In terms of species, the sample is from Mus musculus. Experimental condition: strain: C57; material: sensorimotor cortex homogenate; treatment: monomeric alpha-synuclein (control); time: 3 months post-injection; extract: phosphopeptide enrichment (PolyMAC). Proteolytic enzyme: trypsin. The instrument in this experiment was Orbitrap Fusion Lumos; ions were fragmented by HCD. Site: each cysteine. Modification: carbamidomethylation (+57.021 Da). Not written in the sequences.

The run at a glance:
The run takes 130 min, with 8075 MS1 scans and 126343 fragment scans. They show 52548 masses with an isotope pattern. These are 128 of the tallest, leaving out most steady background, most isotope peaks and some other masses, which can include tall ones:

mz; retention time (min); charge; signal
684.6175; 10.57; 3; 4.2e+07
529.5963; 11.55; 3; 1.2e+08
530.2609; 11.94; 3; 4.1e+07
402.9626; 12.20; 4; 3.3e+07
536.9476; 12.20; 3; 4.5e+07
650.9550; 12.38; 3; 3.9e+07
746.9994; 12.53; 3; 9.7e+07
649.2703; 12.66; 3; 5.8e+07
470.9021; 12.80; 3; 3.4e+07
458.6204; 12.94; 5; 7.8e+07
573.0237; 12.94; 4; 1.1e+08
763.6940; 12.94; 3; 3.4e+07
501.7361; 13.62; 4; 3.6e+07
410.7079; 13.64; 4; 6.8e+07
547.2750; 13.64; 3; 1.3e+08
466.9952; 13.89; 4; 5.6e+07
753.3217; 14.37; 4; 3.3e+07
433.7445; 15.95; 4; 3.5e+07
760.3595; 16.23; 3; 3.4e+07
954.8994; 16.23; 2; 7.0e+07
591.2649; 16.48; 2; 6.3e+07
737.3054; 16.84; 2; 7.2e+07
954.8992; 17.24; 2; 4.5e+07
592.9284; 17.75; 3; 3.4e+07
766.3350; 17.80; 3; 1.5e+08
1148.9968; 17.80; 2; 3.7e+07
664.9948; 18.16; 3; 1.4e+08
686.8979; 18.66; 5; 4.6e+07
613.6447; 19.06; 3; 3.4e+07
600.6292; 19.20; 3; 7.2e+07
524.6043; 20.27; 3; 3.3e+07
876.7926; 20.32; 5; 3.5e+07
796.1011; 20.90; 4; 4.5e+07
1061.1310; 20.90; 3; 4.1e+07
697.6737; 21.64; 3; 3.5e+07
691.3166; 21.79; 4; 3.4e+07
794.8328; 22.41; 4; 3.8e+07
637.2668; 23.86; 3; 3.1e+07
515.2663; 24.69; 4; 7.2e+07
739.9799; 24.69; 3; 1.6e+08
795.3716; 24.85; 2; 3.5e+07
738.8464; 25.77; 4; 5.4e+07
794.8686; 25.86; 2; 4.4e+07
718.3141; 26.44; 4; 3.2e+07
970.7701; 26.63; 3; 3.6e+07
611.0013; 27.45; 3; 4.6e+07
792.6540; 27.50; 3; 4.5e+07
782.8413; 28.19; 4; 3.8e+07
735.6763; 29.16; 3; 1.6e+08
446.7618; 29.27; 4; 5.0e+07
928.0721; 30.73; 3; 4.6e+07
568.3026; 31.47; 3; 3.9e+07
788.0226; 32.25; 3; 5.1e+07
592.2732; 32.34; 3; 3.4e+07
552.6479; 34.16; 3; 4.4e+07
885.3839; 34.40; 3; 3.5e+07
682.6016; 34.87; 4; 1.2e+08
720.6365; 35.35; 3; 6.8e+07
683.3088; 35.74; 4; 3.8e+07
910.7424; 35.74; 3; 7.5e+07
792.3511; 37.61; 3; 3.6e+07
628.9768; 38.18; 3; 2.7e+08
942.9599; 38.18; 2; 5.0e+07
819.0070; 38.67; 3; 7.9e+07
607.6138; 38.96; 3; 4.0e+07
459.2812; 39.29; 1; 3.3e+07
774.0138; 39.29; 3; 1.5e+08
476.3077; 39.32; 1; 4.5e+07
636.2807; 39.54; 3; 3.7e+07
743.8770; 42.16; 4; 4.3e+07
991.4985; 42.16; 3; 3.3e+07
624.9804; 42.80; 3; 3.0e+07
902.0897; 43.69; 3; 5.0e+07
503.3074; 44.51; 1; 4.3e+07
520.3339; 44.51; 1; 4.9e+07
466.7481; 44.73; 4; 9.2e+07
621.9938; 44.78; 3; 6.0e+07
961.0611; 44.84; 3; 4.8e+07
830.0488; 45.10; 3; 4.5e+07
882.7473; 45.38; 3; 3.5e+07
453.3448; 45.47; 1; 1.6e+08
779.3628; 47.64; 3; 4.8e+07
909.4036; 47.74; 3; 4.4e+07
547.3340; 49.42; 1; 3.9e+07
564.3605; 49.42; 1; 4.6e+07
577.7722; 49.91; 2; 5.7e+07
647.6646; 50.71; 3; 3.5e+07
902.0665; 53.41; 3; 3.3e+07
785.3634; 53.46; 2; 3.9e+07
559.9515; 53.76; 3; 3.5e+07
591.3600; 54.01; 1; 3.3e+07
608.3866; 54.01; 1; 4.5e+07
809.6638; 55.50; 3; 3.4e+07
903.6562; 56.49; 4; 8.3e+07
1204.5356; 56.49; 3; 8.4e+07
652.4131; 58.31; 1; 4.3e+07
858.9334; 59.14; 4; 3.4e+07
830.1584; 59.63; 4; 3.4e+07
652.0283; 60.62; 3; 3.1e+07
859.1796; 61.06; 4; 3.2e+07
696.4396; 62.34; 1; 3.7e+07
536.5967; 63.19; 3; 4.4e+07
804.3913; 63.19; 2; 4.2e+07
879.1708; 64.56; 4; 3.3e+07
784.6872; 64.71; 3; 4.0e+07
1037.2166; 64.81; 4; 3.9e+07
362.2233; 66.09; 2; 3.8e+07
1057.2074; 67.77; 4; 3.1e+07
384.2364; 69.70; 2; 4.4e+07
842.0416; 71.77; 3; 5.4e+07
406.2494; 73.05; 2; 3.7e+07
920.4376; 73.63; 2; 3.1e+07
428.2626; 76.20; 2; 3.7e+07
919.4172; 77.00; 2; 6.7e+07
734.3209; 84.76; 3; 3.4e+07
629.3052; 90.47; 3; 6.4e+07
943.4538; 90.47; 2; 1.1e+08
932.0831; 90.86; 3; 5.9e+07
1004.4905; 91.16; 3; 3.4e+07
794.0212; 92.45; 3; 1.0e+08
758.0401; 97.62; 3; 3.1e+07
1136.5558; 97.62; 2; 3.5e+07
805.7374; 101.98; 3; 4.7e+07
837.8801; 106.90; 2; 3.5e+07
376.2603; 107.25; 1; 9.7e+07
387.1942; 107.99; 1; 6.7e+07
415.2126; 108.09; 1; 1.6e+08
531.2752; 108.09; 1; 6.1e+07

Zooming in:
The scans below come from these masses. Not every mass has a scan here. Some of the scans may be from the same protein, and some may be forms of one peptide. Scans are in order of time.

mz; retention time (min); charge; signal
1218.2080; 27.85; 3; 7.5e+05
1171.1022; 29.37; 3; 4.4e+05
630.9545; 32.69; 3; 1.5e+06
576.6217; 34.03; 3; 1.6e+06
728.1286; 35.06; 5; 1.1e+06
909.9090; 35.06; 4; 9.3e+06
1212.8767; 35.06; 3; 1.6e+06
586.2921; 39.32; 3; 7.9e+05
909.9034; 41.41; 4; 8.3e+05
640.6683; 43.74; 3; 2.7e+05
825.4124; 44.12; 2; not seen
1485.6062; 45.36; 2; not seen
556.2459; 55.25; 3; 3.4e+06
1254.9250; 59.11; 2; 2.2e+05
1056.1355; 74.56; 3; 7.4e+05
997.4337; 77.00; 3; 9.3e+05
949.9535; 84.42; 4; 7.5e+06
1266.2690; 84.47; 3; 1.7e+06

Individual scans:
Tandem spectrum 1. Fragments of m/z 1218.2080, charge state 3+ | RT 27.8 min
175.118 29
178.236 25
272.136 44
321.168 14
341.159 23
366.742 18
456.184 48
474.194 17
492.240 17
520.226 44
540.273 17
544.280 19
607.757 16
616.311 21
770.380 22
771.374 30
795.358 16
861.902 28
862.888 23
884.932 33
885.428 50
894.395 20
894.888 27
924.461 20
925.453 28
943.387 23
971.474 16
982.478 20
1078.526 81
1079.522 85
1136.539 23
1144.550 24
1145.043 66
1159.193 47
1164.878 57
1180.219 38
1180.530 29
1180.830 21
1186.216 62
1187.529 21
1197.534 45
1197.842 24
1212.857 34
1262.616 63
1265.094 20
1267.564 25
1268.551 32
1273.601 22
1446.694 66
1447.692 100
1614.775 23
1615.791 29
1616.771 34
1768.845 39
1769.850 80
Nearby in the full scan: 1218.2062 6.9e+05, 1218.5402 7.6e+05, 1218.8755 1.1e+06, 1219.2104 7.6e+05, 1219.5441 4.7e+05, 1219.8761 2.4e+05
Labelled peaks: 175.118 [y1]; 616.311 [y6]; 770.380 [y8]; 924.461 [y10]; 1078.526 [y12]; 1262.616 [y14]; 1446.694 [y16]; 1614.775 [y18]; 1768.845 [y20]; 884.932 [y20 2+]; 1144.550 [y26 2+]; 272.136 [b2]; 341.159 [b3-H3PO4]; 456.184 [b4-H3PO4]; 1267.564 [b11-H3PO4]; 520.226 [PGGHGN internal]; 885.428 [y20 2+ M+1]; 1079.522 [y12 M+1]; 1447.692 [y16 M+1]; 1615.791 [y18 M+1]; 1769.850 [y20 M+1]
Sequences that fit:
  RDS[Phospho]DM[Oxidation]ASHIQQPGGHGNPGPAPSPSPGPGPGPGASER: 0.50
  RDSDM[Oxidation]AS[Phospho]HIQQPGGHGNPGPAPSPSPGPGPGPGASER: 0.35
The site of the modification is ambiguous.
Source protein: Asc-type amino acid transporter 1 (Slc7a10, P63115)

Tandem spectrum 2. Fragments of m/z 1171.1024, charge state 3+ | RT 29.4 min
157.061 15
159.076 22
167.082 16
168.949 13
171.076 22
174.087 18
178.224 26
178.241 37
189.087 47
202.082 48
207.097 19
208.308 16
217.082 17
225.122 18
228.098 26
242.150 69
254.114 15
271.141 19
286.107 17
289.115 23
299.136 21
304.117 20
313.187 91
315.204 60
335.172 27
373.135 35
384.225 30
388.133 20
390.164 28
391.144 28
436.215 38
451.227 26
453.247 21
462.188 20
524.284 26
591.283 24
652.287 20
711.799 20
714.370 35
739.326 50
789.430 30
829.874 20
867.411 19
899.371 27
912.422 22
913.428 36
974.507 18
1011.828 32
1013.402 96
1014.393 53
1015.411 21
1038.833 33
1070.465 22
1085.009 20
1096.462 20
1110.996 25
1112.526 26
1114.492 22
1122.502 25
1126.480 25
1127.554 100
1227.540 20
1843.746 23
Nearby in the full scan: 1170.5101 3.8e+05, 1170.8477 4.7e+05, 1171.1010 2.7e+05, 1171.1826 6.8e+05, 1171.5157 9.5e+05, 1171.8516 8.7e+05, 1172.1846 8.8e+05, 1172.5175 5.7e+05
Labelled peaks: 436.215 [y4]; 652.287 [y6]; 739.326 [y7]; 1013.402 [y9]; 1126.480 [y10]; 1227.540 [y11]; 217.082 [b2]; 304.117 [b3]; 1015.411 [y19-NH3 2+]; 286.107 [b3-H2O]; 189.087 [a2]
Sequences that fit:
  SESDYS[Phospho]DGDNDSINSTSNSNDTINCSSESSSR: 0.25
  SESDY[Phospho]SDGDNDSINSTSNSNDTINCSSESSSR: 0.20
  SESDYSDGDNDSINSTSNS[Phospho]NDTINCSSESSSR: 0.15
  SESDYSDGDNDSINSTS[Phospho]NSNDTINCSSESSSR: 0.10
The site of the modification is ambiguous.
Source protein: IQ motif and SEC7 domain-containing protein 1 (Iqsec1, Q8R0S2), if the peptide is right

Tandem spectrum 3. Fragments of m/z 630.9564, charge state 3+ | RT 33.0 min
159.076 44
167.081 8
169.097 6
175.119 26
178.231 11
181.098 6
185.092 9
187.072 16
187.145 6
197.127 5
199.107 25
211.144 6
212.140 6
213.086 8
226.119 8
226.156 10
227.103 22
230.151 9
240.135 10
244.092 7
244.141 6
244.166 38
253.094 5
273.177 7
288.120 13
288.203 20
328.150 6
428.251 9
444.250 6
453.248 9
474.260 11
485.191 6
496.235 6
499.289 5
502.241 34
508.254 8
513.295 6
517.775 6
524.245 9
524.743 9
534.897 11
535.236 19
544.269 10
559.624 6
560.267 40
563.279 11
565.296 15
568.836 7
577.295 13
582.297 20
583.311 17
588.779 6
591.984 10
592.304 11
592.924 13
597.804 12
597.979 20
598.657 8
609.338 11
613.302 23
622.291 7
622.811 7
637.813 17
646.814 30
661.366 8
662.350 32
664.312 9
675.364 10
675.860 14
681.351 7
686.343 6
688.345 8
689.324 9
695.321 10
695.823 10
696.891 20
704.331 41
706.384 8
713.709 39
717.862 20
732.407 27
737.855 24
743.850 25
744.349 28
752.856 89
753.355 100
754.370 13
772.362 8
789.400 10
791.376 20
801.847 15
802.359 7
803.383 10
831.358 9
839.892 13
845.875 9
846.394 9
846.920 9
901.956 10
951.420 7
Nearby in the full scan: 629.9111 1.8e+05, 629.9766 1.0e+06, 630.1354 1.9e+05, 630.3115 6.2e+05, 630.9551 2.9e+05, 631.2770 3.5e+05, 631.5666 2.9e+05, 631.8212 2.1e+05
Labelled peaks: 175.119 [y1]; 288.203 [y2]; 675.364 [y5]; 789.400 [y6]; 791.376 [y12 2+]; 563.279 [b4]; 662.350 [b5]; 772.362 [y6-NH3]; 704.331 [y11-H2O 2+]; 846.920 [y13-NH3 2+]; 212.140 [b2-H3PO4]; 689.324 [b11-H3PO4 2+]; 753.355 [b12-H3PO4 2+]
Sequences that fit:
  T[Phospho]KRPVIS[Phospho]CNVCQIR: 0.50
Source protein: Zinc finger protein 385A (Znf385a, Q8VD12), if the peptide is right

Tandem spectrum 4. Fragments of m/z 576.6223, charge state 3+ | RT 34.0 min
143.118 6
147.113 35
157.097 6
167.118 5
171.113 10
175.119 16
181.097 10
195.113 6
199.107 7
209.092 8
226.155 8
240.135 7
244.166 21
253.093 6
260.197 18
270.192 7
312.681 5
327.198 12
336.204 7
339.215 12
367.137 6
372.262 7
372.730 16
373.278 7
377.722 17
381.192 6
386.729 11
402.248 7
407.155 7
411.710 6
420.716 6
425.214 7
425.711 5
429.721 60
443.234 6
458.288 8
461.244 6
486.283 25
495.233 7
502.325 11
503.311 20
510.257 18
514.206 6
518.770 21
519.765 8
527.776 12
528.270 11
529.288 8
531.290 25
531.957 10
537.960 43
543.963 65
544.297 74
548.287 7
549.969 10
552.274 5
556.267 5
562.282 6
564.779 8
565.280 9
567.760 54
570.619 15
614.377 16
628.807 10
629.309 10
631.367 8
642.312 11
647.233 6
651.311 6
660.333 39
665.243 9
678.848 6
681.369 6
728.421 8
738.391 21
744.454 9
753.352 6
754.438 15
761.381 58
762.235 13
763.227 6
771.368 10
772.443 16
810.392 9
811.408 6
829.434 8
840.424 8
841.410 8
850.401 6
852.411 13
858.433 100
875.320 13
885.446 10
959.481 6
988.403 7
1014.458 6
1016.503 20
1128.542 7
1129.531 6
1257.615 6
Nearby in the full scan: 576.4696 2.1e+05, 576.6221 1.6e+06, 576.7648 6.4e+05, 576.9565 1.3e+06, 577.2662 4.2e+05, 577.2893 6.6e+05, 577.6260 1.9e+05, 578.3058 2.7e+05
Labelled peaks: 175.119 [y1]; 402.248 [y3]; 531.290 [y4]; 660.333 [y5]; 761.381 [y6]; 381.192 [y6 2+]; 858.433 [y7]; 429.721 [y7 2+]; 959.481 [y8]; 1016.503 [y9]; 270.192 [b2]; 840.424 [y7-H2O]; 841.410 [y7-NH3]; 420.716 [y7-H2O 2+]; 339.215 [b3-H3PO4]; 486.283 [b4-H3PO4]; 614.377 [b5-H3PO4]; 336.204 [b6-H3PO4 2+]; 772.443 [b7-H3PO4]; 852.411 [b7-H2O]; 386.729 [b7-H3PO4 2+]; 678.848 [b12-H3PO4 2+]; 543.963 [precursor-H3PO4 3+]; 570.619 [precursor-H2O 3+]; 544.297 [precursor-H3PO4 3+ M+1]
Sequences that fit:
  RIS[Phospho]FKGTPTEEQVR: 0.99
Source protein: RasGAP-activating-like protein 1 (Rasal1, Q9Z268)

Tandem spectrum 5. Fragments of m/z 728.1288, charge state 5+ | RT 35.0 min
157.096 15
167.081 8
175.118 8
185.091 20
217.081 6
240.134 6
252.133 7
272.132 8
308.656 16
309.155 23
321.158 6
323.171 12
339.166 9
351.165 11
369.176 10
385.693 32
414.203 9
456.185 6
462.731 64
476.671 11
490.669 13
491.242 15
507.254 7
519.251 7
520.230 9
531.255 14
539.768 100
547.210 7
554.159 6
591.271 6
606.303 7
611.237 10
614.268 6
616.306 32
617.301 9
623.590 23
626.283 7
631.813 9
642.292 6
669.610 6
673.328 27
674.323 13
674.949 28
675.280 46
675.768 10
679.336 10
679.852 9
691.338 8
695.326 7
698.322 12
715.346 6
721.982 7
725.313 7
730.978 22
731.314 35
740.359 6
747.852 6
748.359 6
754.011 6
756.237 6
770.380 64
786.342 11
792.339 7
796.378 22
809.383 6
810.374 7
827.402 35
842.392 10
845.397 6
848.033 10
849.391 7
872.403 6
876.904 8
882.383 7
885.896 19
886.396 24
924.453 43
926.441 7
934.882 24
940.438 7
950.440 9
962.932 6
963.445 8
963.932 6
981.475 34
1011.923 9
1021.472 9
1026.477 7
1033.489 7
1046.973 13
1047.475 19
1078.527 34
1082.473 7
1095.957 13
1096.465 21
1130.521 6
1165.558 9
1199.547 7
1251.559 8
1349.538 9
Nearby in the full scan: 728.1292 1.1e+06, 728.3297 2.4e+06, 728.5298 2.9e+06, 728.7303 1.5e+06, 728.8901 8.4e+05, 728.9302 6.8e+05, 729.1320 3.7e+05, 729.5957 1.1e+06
Labelled peaks: 175.118 [y1]; 519.251 [y5]; 616.306 [y6]; 308.656 [y6 2+]; 673.328 [y7]; 770.380 [y8]; 385.693 [y8 2+]; 827.402 [y9]; 414.203 [y9 2+]; 924.453 [y10]; 462.731 [y10 2+]; 981.475 [y11]; 491.242 [y11 2+]; 1078.527 [y12]; 539.768 [y12 2+]; 1165.558 [y13]; 631.813 [y14 2+]; 272.132 [b2]; 554.159 [b4]; 756.237 [b6]; 490.669 [b8 2+]; 547.210 [b9 2+]; 611.237 [b10 2+]; 1349.538 [b11]; 934.882 [b17 2+]; 623.590 [b17 3+]; 1011.923 [b19 2+]; 674.949 [b19 3+]; 1095.957 [b21 2+]; 730.978 [b21 3+]; 792.339 [b23 3+]; 809.383 [y9-H2O]; 810.374 [y9-NH3]; 531.255 [y12-NH3 2+]; 715.346 [y16-NH3 2+]; 456.185 [b4-H3PO4]; 1251.559 [b11-H3PO4]; 626.283 [b11-H3PO4 2+]; 885.896 [b17-H3PO4 2+]; 962.932 [b19-H3PO4 2+]; 1046.973 [b21-H3PO4 2+]; 157.096 [PS-CO internal]; 167.081 [PS-H2O internal]; 185.091 [PS internal]; 217.081 [SE internal]; 252.133 [PGP internal]; 309.155 [PGPG internal]; 323.171 [PGPA internal]; 339.166 [PSPG internal]; 369.176 [PSPS internal]; 507.254 [PGPAPS internal]; 520.230 [PGGHGN internal]; 675.280 [b19 3+ M+1]; 731.314 [b21 3+ M+1]; 886.396 [b17-H3PO4 2+ M+1]; 1047.475 [b21-H3PO4 2+ M+1]; 1096.465 [b21 2+ M+1]
Sequences that fit:
  RDS[Phospho]DMASHIQQPGGHGNPGPAPSPSPGPGPGPGASER: 0.95
Source protein: Asc-type amino acid transporter 1 (Slc7a10, P63115)

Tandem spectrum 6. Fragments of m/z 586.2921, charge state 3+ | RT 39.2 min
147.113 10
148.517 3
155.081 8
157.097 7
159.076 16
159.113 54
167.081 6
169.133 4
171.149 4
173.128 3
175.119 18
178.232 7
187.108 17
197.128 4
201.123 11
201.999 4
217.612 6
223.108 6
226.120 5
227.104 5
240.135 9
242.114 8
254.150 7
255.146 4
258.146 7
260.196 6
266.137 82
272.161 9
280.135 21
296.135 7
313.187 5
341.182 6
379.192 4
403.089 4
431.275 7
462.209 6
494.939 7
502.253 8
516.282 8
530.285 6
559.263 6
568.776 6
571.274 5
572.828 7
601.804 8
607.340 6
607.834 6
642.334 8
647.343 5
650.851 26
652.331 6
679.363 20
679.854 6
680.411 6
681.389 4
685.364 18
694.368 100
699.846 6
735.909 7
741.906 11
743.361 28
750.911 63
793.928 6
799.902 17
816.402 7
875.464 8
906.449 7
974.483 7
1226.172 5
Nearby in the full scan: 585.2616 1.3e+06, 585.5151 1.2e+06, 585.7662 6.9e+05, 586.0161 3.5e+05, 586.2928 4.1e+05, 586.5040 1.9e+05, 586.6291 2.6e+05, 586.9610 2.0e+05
Labelled peaks: 175.119 [y1]; 431.275 [y4]; 647.343 [y6]; 875.464 [y8]; 516.282 [y9 2+]; 572.828 [y10 2+]; 699.846 [y12 2+]; 743.361 [y13 2+]; 799.902 [y14 2+]; 159.076 [b2]; 272.161 [b3]; 607.340 [y11-H3PO4 2+]; 650.851 [y12-H3PO4 2+]; 694.368 [y13-H3PO4 2+]; 750.911 [y14-H3PO4 2+]; 254.150 [b3-H2O]; 341.182 [b4-H2O]; 173.128 [LS-CO internal]; 201.123 [LS internal]
Sequences that fit:
  SALSSS[Phospho]LRDLSEAGKR: 0.95
Source protein: IQ motif and SEC7 domain-containing protein 1 (Iqsec1, Q8R0S2)

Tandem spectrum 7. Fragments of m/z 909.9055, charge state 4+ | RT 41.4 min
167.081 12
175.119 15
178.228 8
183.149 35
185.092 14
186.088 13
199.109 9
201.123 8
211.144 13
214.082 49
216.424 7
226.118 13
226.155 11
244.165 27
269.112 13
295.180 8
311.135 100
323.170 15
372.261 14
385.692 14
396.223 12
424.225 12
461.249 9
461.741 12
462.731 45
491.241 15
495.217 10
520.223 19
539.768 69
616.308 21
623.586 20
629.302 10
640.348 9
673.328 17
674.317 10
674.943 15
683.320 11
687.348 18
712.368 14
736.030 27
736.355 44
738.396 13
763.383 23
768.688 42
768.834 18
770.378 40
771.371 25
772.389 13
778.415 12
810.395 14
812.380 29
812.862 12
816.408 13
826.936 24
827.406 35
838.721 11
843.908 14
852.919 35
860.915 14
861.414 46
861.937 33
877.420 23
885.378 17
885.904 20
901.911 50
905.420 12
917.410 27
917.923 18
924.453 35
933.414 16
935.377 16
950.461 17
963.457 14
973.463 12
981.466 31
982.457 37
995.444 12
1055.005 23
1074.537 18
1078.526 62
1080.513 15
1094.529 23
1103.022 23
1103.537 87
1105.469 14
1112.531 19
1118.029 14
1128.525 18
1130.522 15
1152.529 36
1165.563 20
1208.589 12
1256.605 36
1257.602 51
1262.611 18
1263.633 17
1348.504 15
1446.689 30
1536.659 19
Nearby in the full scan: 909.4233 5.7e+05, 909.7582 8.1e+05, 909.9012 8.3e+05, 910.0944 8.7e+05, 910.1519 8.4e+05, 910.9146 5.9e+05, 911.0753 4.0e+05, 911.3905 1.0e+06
Labelled peaks: 175.119 [y1]; 616.308 [y6]; 673.328 [y7]; 770.378 [y8]; 385.692 [y8 2+]; 827.406 [y9]; 924.453 [y10]; 462.731 [y10 2+]; 981.466 [y11]; 491.241 [y11 2+]; 1078.526 [y12]; 539.768 [y12 2+]; 1165.563 [y13]; 1262.611 [y14]; 1446.689 [y16]; 1208.589 [y27 2+]; 623.586 [b17 3+]; 674.943 [b19 3+]; 963.457 [y11-H2O]; 995.444 [b9-H3PO4]; 885.904 [b17-H3PO4 2+]; 226.118 [GPA internal]; 323.170 [PGPA internal]; 520.223 [PGGHGN internal]
Sequences that fit:
  RDS[Phospho]DMASHIQQPGGHGNPGPAPSPSPGPGPGPGASER: 0.50
  RDSDMAS[Phospho]HIQQPGGHGNPGPAPSPSPGPGPGPGASER: 0.40
The site of the modification is ambiguous.
Source protein: Asc-type amino acid transporter 1 (Slc7a10, P63115)

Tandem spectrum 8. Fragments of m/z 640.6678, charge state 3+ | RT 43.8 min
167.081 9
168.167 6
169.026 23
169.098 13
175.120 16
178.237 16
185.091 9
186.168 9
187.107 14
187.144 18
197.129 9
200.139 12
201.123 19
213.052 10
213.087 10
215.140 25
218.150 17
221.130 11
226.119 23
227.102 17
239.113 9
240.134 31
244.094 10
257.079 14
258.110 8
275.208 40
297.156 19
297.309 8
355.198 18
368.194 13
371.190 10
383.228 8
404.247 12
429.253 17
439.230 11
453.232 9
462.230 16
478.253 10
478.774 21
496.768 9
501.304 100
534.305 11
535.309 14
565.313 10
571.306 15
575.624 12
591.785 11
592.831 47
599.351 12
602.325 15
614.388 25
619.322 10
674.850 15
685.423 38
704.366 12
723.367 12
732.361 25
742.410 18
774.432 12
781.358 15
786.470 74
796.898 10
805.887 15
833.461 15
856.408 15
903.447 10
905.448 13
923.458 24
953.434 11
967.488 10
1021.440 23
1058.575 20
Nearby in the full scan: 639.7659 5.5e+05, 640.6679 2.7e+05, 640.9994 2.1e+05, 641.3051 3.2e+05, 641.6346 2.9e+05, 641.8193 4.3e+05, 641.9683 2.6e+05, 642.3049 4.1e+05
Labelled peaks: 275.208 [y2]; 404.247 [y3]; 501.304 [y4]; 614.388 [y5]; 685.423 [y6]; 786.470 [y7]; 215.140 [b2]; 439.230 [b4]; 1021.440 [b9]; 197.129 [b2-H2O]; 534.305 [b5-H2O]; 923.458 [b9-H3PO4]; 462.230 [b9-H3PO4 2+]; 187.144 [a2]; 355.198 [PEK internal]; 383.228 [TAIP internal]
Sequences that fit:
  LTHSLSTS[Phospho]NITAIPEKK: 0.65
  LTHSLS[Phospho]TSNITAIPEKK: 0.20
  LTHSLST[Phospho]SNITAIPEKK: 0.10
The site of the modification is ambiguous.
Source protein: Protein Mdm4 (Mdm4, O35618)

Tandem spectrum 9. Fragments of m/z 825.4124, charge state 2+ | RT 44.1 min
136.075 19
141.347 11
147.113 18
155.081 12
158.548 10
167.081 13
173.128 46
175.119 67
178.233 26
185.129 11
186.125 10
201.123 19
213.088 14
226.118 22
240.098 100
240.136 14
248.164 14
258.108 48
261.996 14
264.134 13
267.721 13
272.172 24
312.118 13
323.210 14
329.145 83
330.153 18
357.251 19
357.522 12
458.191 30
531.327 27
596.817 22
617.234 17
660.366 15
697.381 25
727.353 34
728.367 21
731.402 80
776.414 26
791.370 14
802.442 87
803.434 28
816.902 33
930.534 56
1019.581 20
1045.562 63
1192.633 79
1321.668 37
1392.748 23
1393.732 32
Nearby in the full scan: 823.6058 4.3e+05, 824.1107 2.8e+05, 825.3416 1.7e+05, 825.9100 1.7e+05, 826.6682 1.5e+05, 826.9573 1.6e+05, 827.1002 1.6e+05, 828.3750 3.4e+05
Labelled peaks: 175.119 [y1]; 531.327 [y4]; 660.366 [y5]; 731.402 [y6]; 802.442 [y7]; 930.534 [y8]; 1045.562 [y9]; 1192.633 [y10]; 596.817 [y10 2+]; 1321.668 [y11]; 258.108 [b2]; 329.145 [b3]; 458.191 [b4]; 240.098 [b2-H2O]; 312.118 [b3-NH3]; 816.902 [precursor-NH3 2+]
Sequences that fit:
  [Acetyl]-SQAEFDKAAEEVKR: 0.99
Source protein: Acyl-CoA-binding protein (Dbi, P31786)

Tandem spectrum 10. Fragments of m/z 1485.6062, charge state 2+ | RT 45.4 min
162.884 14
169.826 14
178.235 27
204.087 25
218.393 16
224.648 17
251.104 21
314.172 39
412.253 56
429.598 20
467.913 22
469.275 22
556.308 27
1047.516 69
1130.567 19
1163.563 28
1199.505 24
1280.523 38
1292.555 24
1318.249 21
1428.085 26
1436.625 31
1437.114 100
Labelled peaks: 412.253 [y4]; 469.275 [y5]; 556.308 [y6]; 1047.516 [y10]; 314.172 [b3]; 1280.523 [b11-H3PO4]; 1436.625 [precursor-H3PO4 2+]; 251.104 [YS internal]
Sequences that fit:
  VVDYSQFQES[Phospho]DDADEDYGRDSGPPAK: 0.30
  VVDYS[Phospho]QFQESDDADEDYGRDSGPPAK: 0.25
The site of the modification is ambiguous.
Source protein: Nuclear ubiquitous casein and cyclin-dependent kinase substrate 1 (Nucks1, Q80XU3), if the peptide is right

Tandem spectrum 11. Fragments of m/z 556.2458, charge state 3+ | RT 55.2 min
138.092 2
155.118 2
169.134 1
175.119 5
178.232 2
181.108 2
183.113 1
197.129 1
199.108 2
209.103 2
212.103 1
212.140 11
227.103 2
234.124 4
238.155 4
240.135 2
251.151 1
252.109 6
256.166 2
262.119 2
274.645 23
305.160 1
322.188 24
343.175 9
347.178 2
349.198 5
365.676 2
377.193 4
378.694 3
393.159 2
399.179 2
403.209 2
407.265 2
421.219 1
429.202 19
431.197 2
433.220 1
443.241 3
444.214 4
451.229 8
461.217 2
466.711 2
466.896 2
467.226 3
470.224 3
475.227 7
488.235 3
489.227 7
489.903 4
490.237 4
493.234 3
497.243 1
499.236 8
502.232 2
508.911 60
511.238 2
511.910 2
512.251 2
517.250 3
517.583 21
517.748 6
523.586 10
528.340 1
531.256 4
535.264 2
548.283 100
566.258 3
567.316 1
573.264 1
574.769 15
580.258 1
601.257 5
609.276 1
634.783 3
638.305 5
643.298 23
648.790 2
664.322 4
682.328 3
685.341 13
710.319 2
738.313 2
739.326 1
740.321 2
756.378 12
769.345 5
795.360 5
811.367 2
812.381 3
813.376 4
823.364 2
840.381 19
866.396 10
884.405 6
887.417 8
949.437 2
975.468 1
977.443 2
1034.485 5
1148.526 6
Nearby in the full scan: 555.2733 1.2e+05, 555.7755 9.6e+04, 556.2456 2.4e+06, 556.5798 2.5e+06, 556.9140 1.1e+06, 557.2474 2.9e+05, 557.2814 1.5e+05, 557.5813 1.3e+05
Labelled peaks: 175.119 [y1]; 322.188 [y2]; 451.229 [y3]; 548.283 [y4]; 274.645 [y4 2+]; 685.341 [y5]; 343.175 [y5 2+]; 756.378 [y6]; 378.694 [y6 2+]; 887.417 [y7]; 444.214 [y7 2+]; 1034.485 [y8]; 517.748 [y8 2+]; 1148.526 [y9]; 574.769 [y9 2+]; 643.298 [y10 2+]; 429.202 [y10 3+]; 466.896 [y11 3+]; 305.160 [y2-NH3]; 433.220 [y3-H2O]; 531.256 [y4-NH3]; 566.258 [y9-NH3 2+]; 634.783 [y10-NH3 2+]; 421.219 [b4-H3PO4]; 535.264 [b5-H3PO4]; 682.328 [b6-H3PO4]; 813.376 [b7-H3PO4]; 884.405 [b8-H3PO4]; 511.238 [b9-H3PO4 2+]; 523.586 [precursor-H3PO4 3+]; 181.108 [AH-CO internal]; 199.108 [PE-CO internal]; 209.103 [AH internal]; 227.103 [PE internal]; 234.124 [NF-CO internal]; 251.151 [IH internal]; 252.109 [HN internal]; 262.119 [NF internal]; 393.159 [NFM internal]; 399.179 [HNF internal]; 467.226 [y11 3+ M+1]
Sequences that fit:
  TS[Phospho]IHNFMAHPEFR: 0.50
  T[Phospho]SIHNFMAHPEFR: 0.45
The site of the modification is ambiguous.
Source protein: Plasma membrane calcium-transporting ATPase 2 (Atp2b2, Q9R0K7)

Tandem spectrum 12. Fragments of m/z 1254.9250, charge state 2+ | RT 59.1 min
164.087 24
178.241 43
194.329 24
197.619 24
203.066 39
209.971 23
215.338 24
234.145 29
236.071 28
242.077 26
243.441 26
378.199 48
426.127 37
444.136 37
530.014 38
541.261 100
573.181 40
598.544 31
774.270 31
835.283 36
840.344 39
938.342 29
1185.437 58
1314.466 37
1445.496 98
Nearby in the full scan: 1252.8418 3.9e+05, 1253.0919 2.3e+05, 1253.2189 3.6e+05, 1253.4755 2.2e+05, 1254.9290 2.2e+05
Labelled peaks: 234.145 [y2]; 378.199 [y4]; 541.261 [y5]; 203.066 [b2]; 840.344 [y8-H3PO4]; 1185.437 [y11-H3PO4]; 1314.466 [y12-H3PO4]; 1445.496 [y13-H3PO4]; 242.077 [b3-H2O]; 444.136 [b5-H2O]; 573.181 [b6-H2O]; 835.283 [b8-H2O]
Sequences that fit:
  DSGSDEDFLMEDDDDS[Phospho]DYGSSK: 0.90
Source protein: Nuclear ubiquitous casein and cyclin-dependent kinase substrate 1 (Nucks1, Q80XU3)

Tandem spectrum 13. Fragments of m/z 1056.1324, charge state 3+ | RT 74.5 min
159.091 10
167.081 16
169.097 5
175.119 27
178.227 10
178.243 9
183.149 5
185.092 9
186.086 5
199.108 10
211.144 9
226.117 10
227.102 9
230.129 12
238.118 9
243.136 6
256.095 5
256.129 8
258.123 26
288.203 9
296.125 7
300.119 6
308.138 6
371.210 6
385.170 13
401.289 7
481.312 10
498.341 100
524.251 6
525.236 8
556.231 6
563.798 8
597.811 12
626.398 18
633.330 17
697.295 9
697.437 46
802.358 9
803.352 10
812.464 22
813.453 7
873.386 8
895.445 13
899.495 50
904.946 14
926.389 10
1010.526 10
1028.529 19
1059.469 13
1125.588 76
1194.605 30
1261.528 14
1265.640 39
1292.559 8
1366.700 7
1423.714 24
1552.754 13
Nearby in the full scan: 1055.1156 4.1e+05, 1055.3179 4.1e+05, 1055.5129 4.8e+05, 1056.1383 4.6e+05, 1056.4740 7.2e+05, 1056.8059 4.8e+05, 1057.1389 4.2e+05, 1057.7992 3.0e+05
Labelled peaks: 175.119 [y1]; 288.203 [y2]; 401.289 [y3]; 498.341 [y4]; 626.398 [y5]; 697.437 [y6]; 812.464 [y7]; 899.495 [y8]; 1028.529 [y9]; 1125.588 [y10]; 258.123 [b2]; 371.210 [b3]; 803.352 [b7]; 1059.469 [b10]; 1261.528 [b12]; 481.312 [y4-NH3]; 1010.526 [y9-H2O]; 1194.605 [y11-H3PO4]; 597.811 [y11-H3PO4 2+]; 1265.640 [y12-H3PO4]; 633.330 [y12-H3PO4 2+]; 1366.700 [y13-H3PO4]; 1423.714 [y14-H3PO4]; 1552.754 [y15-H3PO4]; 230.129 [a2]; 167.081 [PS-H2O internal]; 183.149 [PL-CO internal]; 185.092 [PS internal]; 186.086 [AN internal]; 199.108 [PE-CO internal]; 211.144 [PL internal]; 226.117 [QP internal]; 227.102 [PE internal]; 238.118 [PSA-H2O internal]; 256.129 [PSA internal]; 300.119 [SDP internal]; 385.170 [PSAE internal]; 159.091 [Imm-W]
Sequences that fit:
  WALSTEDANASDPSAEGTAS[Phospho]PESDAQPLIR: 0.99
Source protein: Cytospin-B (Specc1, Q5SXY1)

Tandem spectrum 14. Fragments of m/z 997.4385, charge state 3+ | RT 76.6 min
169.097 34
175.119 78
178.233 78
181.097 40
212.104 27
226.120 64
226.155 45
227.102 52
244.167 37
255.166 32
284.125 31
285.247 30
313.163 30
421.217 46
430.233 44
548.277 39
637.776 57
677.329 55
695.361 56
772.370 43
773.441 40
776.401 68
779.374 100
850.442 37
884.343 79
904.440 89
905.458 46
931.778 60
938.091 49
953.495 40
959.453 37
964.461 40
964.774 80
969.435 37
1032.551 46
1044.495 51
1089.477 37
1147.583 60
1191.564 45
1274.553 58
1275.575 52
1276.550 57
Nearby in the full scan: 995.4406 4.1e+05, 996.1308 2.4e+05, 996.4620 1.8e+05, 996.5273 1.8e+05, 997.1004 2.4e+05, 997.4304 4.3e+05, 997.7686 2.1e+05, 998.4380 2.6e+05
Labelled peaks: 175.119 [y1]; 548.277 [y4]; 677.329 [y5]; 776.401 [y6]; 904.440 [y7]; 1032.551 [y8]; 1147.583 [y9]; 313.163 [b3-H3PO4]; 964.461 [precursor-H3PO4 3+]
Sequences that fit:
  SRS[Phospho]LSESY[Phospho]ELSSDLQDKQVEMLER isolated at M+1: 0.15
  SRS[Phospho]LS[Phospho]ESYELSSDLQDKQVEMLER isolated at M+1: 0.10
  SRS[Phospho]LSES[Phospho]YELSSDLQDKQVEMLER isolated at M+1: 0.10
  S[Phospho]RSLSESY[Phospho]ELSSDLQDKQVEMLER isolated at M+1: 0.10
The site of the modification is ambiguous.
Source protein: IQ motif and SEC7 domain-containing protein 1 (Iqsec1, Q8R0S2), if the peptide is right

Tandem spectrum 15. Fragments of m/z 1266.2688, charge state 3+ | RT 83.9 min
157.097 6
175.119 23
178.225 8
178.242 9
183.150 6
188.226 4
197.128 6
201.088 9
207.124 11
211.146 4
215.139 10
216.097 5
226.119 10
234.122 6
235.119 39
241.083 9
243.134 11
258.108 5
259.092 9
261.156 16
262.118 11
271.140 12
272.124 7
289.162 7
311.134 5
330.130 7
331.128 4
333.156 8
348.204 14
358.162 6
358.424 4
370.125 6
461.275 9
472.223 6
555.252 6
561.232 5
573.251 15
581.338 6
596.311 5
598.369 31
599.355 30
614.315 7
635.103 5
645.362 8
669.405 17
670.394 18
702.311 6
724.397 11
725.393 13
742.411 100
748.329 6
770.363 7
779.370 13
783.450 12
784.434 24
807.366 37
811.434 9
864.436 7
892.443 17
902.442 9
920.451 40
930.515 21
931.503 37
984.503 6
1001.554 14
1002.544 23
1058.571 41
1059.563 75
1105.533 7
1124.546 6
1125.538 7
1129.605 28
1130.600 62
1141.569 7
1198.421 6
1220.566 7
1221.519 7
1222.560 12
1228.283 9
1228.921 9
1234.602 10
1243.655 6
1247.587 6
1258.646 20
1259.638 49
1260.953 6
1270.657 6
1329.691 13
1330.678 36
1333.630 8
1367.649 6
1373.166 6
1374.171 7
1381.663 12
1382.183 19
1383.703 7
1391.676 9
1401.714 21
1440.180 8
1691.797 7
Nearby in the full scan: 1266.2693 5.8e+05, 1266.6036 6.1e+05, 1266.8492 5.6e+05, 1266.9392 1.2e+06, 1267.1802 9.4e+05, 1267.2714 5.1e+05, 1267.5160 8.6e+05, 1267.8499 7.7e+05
Labelled peaks: 261.156 [y2]; 461.275 [y4]; 645.362 [y6]; 742.411 [y7]; 243.134 [b2]; 358.162 [b3]; 573.251 [b5]; 807.366 [b7]; 920.451 [b8]; 1130.600 [b10]; 1243.655 [b11]; 724.397 [y7-H2O]; 725.393 [y7-NH3]; 811.434 [y8-H3PO4]; 1221.519 [y11-NH3]; 1381.663 [y25-H2O 2+]; 555.252 [b5-H2O]; 902.442 [b8-H2O]; 779.370 [b14-NH3 2+]; 215.139 [a2]; 258.108 [DAA internal]; 272.124 [PSS internal]; 331.128 [DSQ internal]; 348.204 [PHI internal]
Sequences that fit:
  IEDSQPHIPLIDDTDLEEDAALKQNSS[Phospho]PPSSLNK: 0.80
  IEDSQPHIPLIDDTDLEEDAALKQNS[Phospho]SPPSSLNK: 0.10
The site of the modification is ambiguous.
Source protein: Plasma membrane calcium-transporting ATPase 2 (Atp2b2, Q9R0K7)

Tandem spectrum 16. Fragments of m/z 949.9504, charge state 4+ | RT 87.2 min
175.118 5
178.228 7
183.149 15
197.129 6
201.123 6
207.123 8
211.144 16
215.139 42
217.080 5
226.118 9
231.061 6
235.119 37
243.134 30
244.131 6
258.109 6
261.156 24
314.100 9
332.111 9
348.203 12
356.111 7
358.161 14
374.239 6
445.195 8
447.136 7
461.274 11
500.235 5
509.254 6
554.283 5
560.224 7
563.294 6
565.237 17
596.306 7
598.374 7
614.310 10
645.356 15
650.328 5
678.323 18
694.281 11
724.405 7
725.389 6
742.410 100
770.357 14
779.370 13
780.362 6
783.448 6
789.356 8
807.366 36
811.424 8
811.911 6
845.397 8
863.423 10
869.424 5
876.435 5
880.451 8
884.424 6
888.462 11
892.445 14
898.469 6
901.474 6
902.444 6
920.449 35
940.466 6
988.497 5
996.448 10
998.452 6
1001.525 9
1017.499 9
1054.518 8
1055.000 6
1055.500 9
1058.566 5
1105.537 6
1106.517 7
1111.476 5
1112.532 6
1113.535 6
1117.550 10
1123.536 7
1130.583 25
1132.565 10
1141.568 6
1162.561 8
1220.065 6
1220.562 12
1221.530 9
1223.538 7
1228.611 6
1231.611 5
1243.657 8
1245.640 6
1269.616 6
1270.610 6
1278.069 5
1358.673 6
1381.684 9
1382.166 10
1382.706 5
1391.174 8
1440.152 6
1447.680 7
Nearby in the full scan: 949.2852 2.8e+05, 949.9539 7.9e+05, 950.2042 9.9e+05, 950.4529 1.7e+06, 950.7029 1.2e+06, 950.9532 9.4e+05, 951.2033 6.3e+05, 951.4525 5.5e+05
Labelled peaks: 261.156 [y2]; 374.239 [y3]; 461.274 [y4]; 645.356 [y6]; 742.410 [y7]; 996.448 [y9]; 1054.518 [y19 2+]; 1220.065 [y22 2+]; 243.134 [b2]; 358.161 [b3]; 445.195 [b4]; 807.366 [b7]; 920.449 [b8]; 1017.499 [b9]; 509.254 [b9 2+]; 1130.583 [b10]; 1243.657 [b11]; 1358.673 [b12]; 845.397 [b15 2+]; 244.131 [y2-NH3]; 724.405 [y7-H2O]; 725.389 [y7-NH3]; 811.424 [y8-H3PO4]; 898.469 [y9-H3PO4]; 1221.530 [y11-NH3]; 1113.535 [y21-H3PO4 2+]; 789.356 [b7-H2O]; 902.444 [b8-H2O]; 779.370 [b14-NH3 2+]; 215.139 [a2]; 183.149 [IP-CO internal]; 201.123 [SL internal]; 207.123 [PH-CO internal]; 211.144 [IP internal]; 217.080 [DT internal]; 226.118 [QP internal]; 231.061 [DD internal]; 235.119 [PH internal]; 258.109 [DAA internal]; 314.100 [EDS-H2O internal]; 332.111 [EDS internal]; 348.203 [PHI internal]; 447.136 [DDTD internal]; 554.283 [PLIDD internal]; 596.306 [PPSSLN internal]; 1220.562 [y22 2+ M+1]
Sequences that fit:
  IEDSQPHIPLIDDTDLEEDAALKQNSS[Phospho]PPSSLNK: 0.85
  IEDSQPHIPLIDDTDLEEDAALKQNS[Phospho]SPPSSLNK: 0.15
The site of the modification is ambiguous.
Source protein: Plasma membrane calcium-transporting ATPase 2 (Atp2b2, Q9R0K7)

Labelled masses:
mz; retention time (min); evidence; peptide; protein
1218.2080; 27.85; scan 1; RDS[Phospho]DM[Oxidation]ASHIQQPGGHGNPGPAPSPSPGPGPGPGASER (site uncertain); Slc7a10
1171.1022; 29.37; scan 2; SESDYS[Phospho]DGDNDSINSTSNSNDTINCSSESSSR (only a guess); Iqsec1, if the peptide is right
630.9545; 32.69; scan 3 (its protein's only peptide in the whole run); T[Phospho]KRPVIS[Phospho]CNVCQIR (only a guess); Znf385a, if the peptide is right (rests on one peptide)
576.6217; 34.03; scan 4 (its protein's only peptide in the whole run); RIS[Phospho]FKGTPTEEQVR; Rasal1 (rests on one peptide)
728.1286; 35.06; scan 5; RDS[Phospho]DMASHIQQPGGHGNPGPAPSPSPGPGPGPGASER; Slc7a10
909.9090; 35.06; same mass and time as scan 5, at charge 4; RDS[Phospho]DMASHIQQPGGHGNPGPAPSPSPGPGPGPGASER; Slc7a10
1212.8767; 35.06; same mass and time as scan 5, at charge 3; RDS[Phospho]DMASHIQQPGGHGNPGPAPSPSPGPGPGPGASER; Slc7a10
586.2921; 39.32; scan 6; SALSSS[Phospho]LRDLSEAGKR; Iqsec1
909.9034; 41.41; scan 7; RDS[Phospho]DMASHIQQPGGHGNPGPAPSPSPGPGPGPGASER (site uncertain); Slc7a10
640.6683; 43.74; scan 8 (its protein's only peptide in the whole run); LTHSLSTS[Phospho]NITAIPEKK (site uncertain); Mdm4 (rests on one peptide)
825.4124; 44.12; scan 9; [Acetyl]-SQAEFDKAAEEVKR; Dbi
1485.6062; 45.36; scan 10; VVDYSQFQES[Phospho]DDADEDYGRDSGPPAK (only a guess); Nucks1, if the peptide is right
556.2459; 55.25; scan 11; TS[Phospho]IHNFMAHPEFR (site uncertain); Atp2b2
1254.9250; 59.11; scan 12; DSGSDEDFLMEDDDDS[Phospho]DYGSSK; Nucks1
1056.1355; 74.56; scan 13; WALSTEDANASDPSAEGTAS[Phospho]PESDAQPLIR; Specc1
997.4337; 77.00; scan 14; SRS[Phospho]LSESY[Phospho]ELSSDLQDKQVEMLER isolated at M+1 (only a guess); Iqsec1, if the peptide is right
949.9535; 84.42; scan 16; IEDSQPHIPLIDDTDLEEDAALKQNSS[Phospho]PPSSLNK (site uncertain); Atp2b2
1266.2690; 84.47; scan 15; IEDSQPHIPLIDDTDLEEDAALKQNSS[Phospho]PPSSLNK (site uncertain); Atp2b2

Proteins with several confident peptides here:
- Scans 11, 15 and 16: 2 peptides of Plasma membrane calcium-transporting ATPase 2 (Atp2b2, Q9R0K7). These scans cover residues 1117-1163 of its 1198 residues.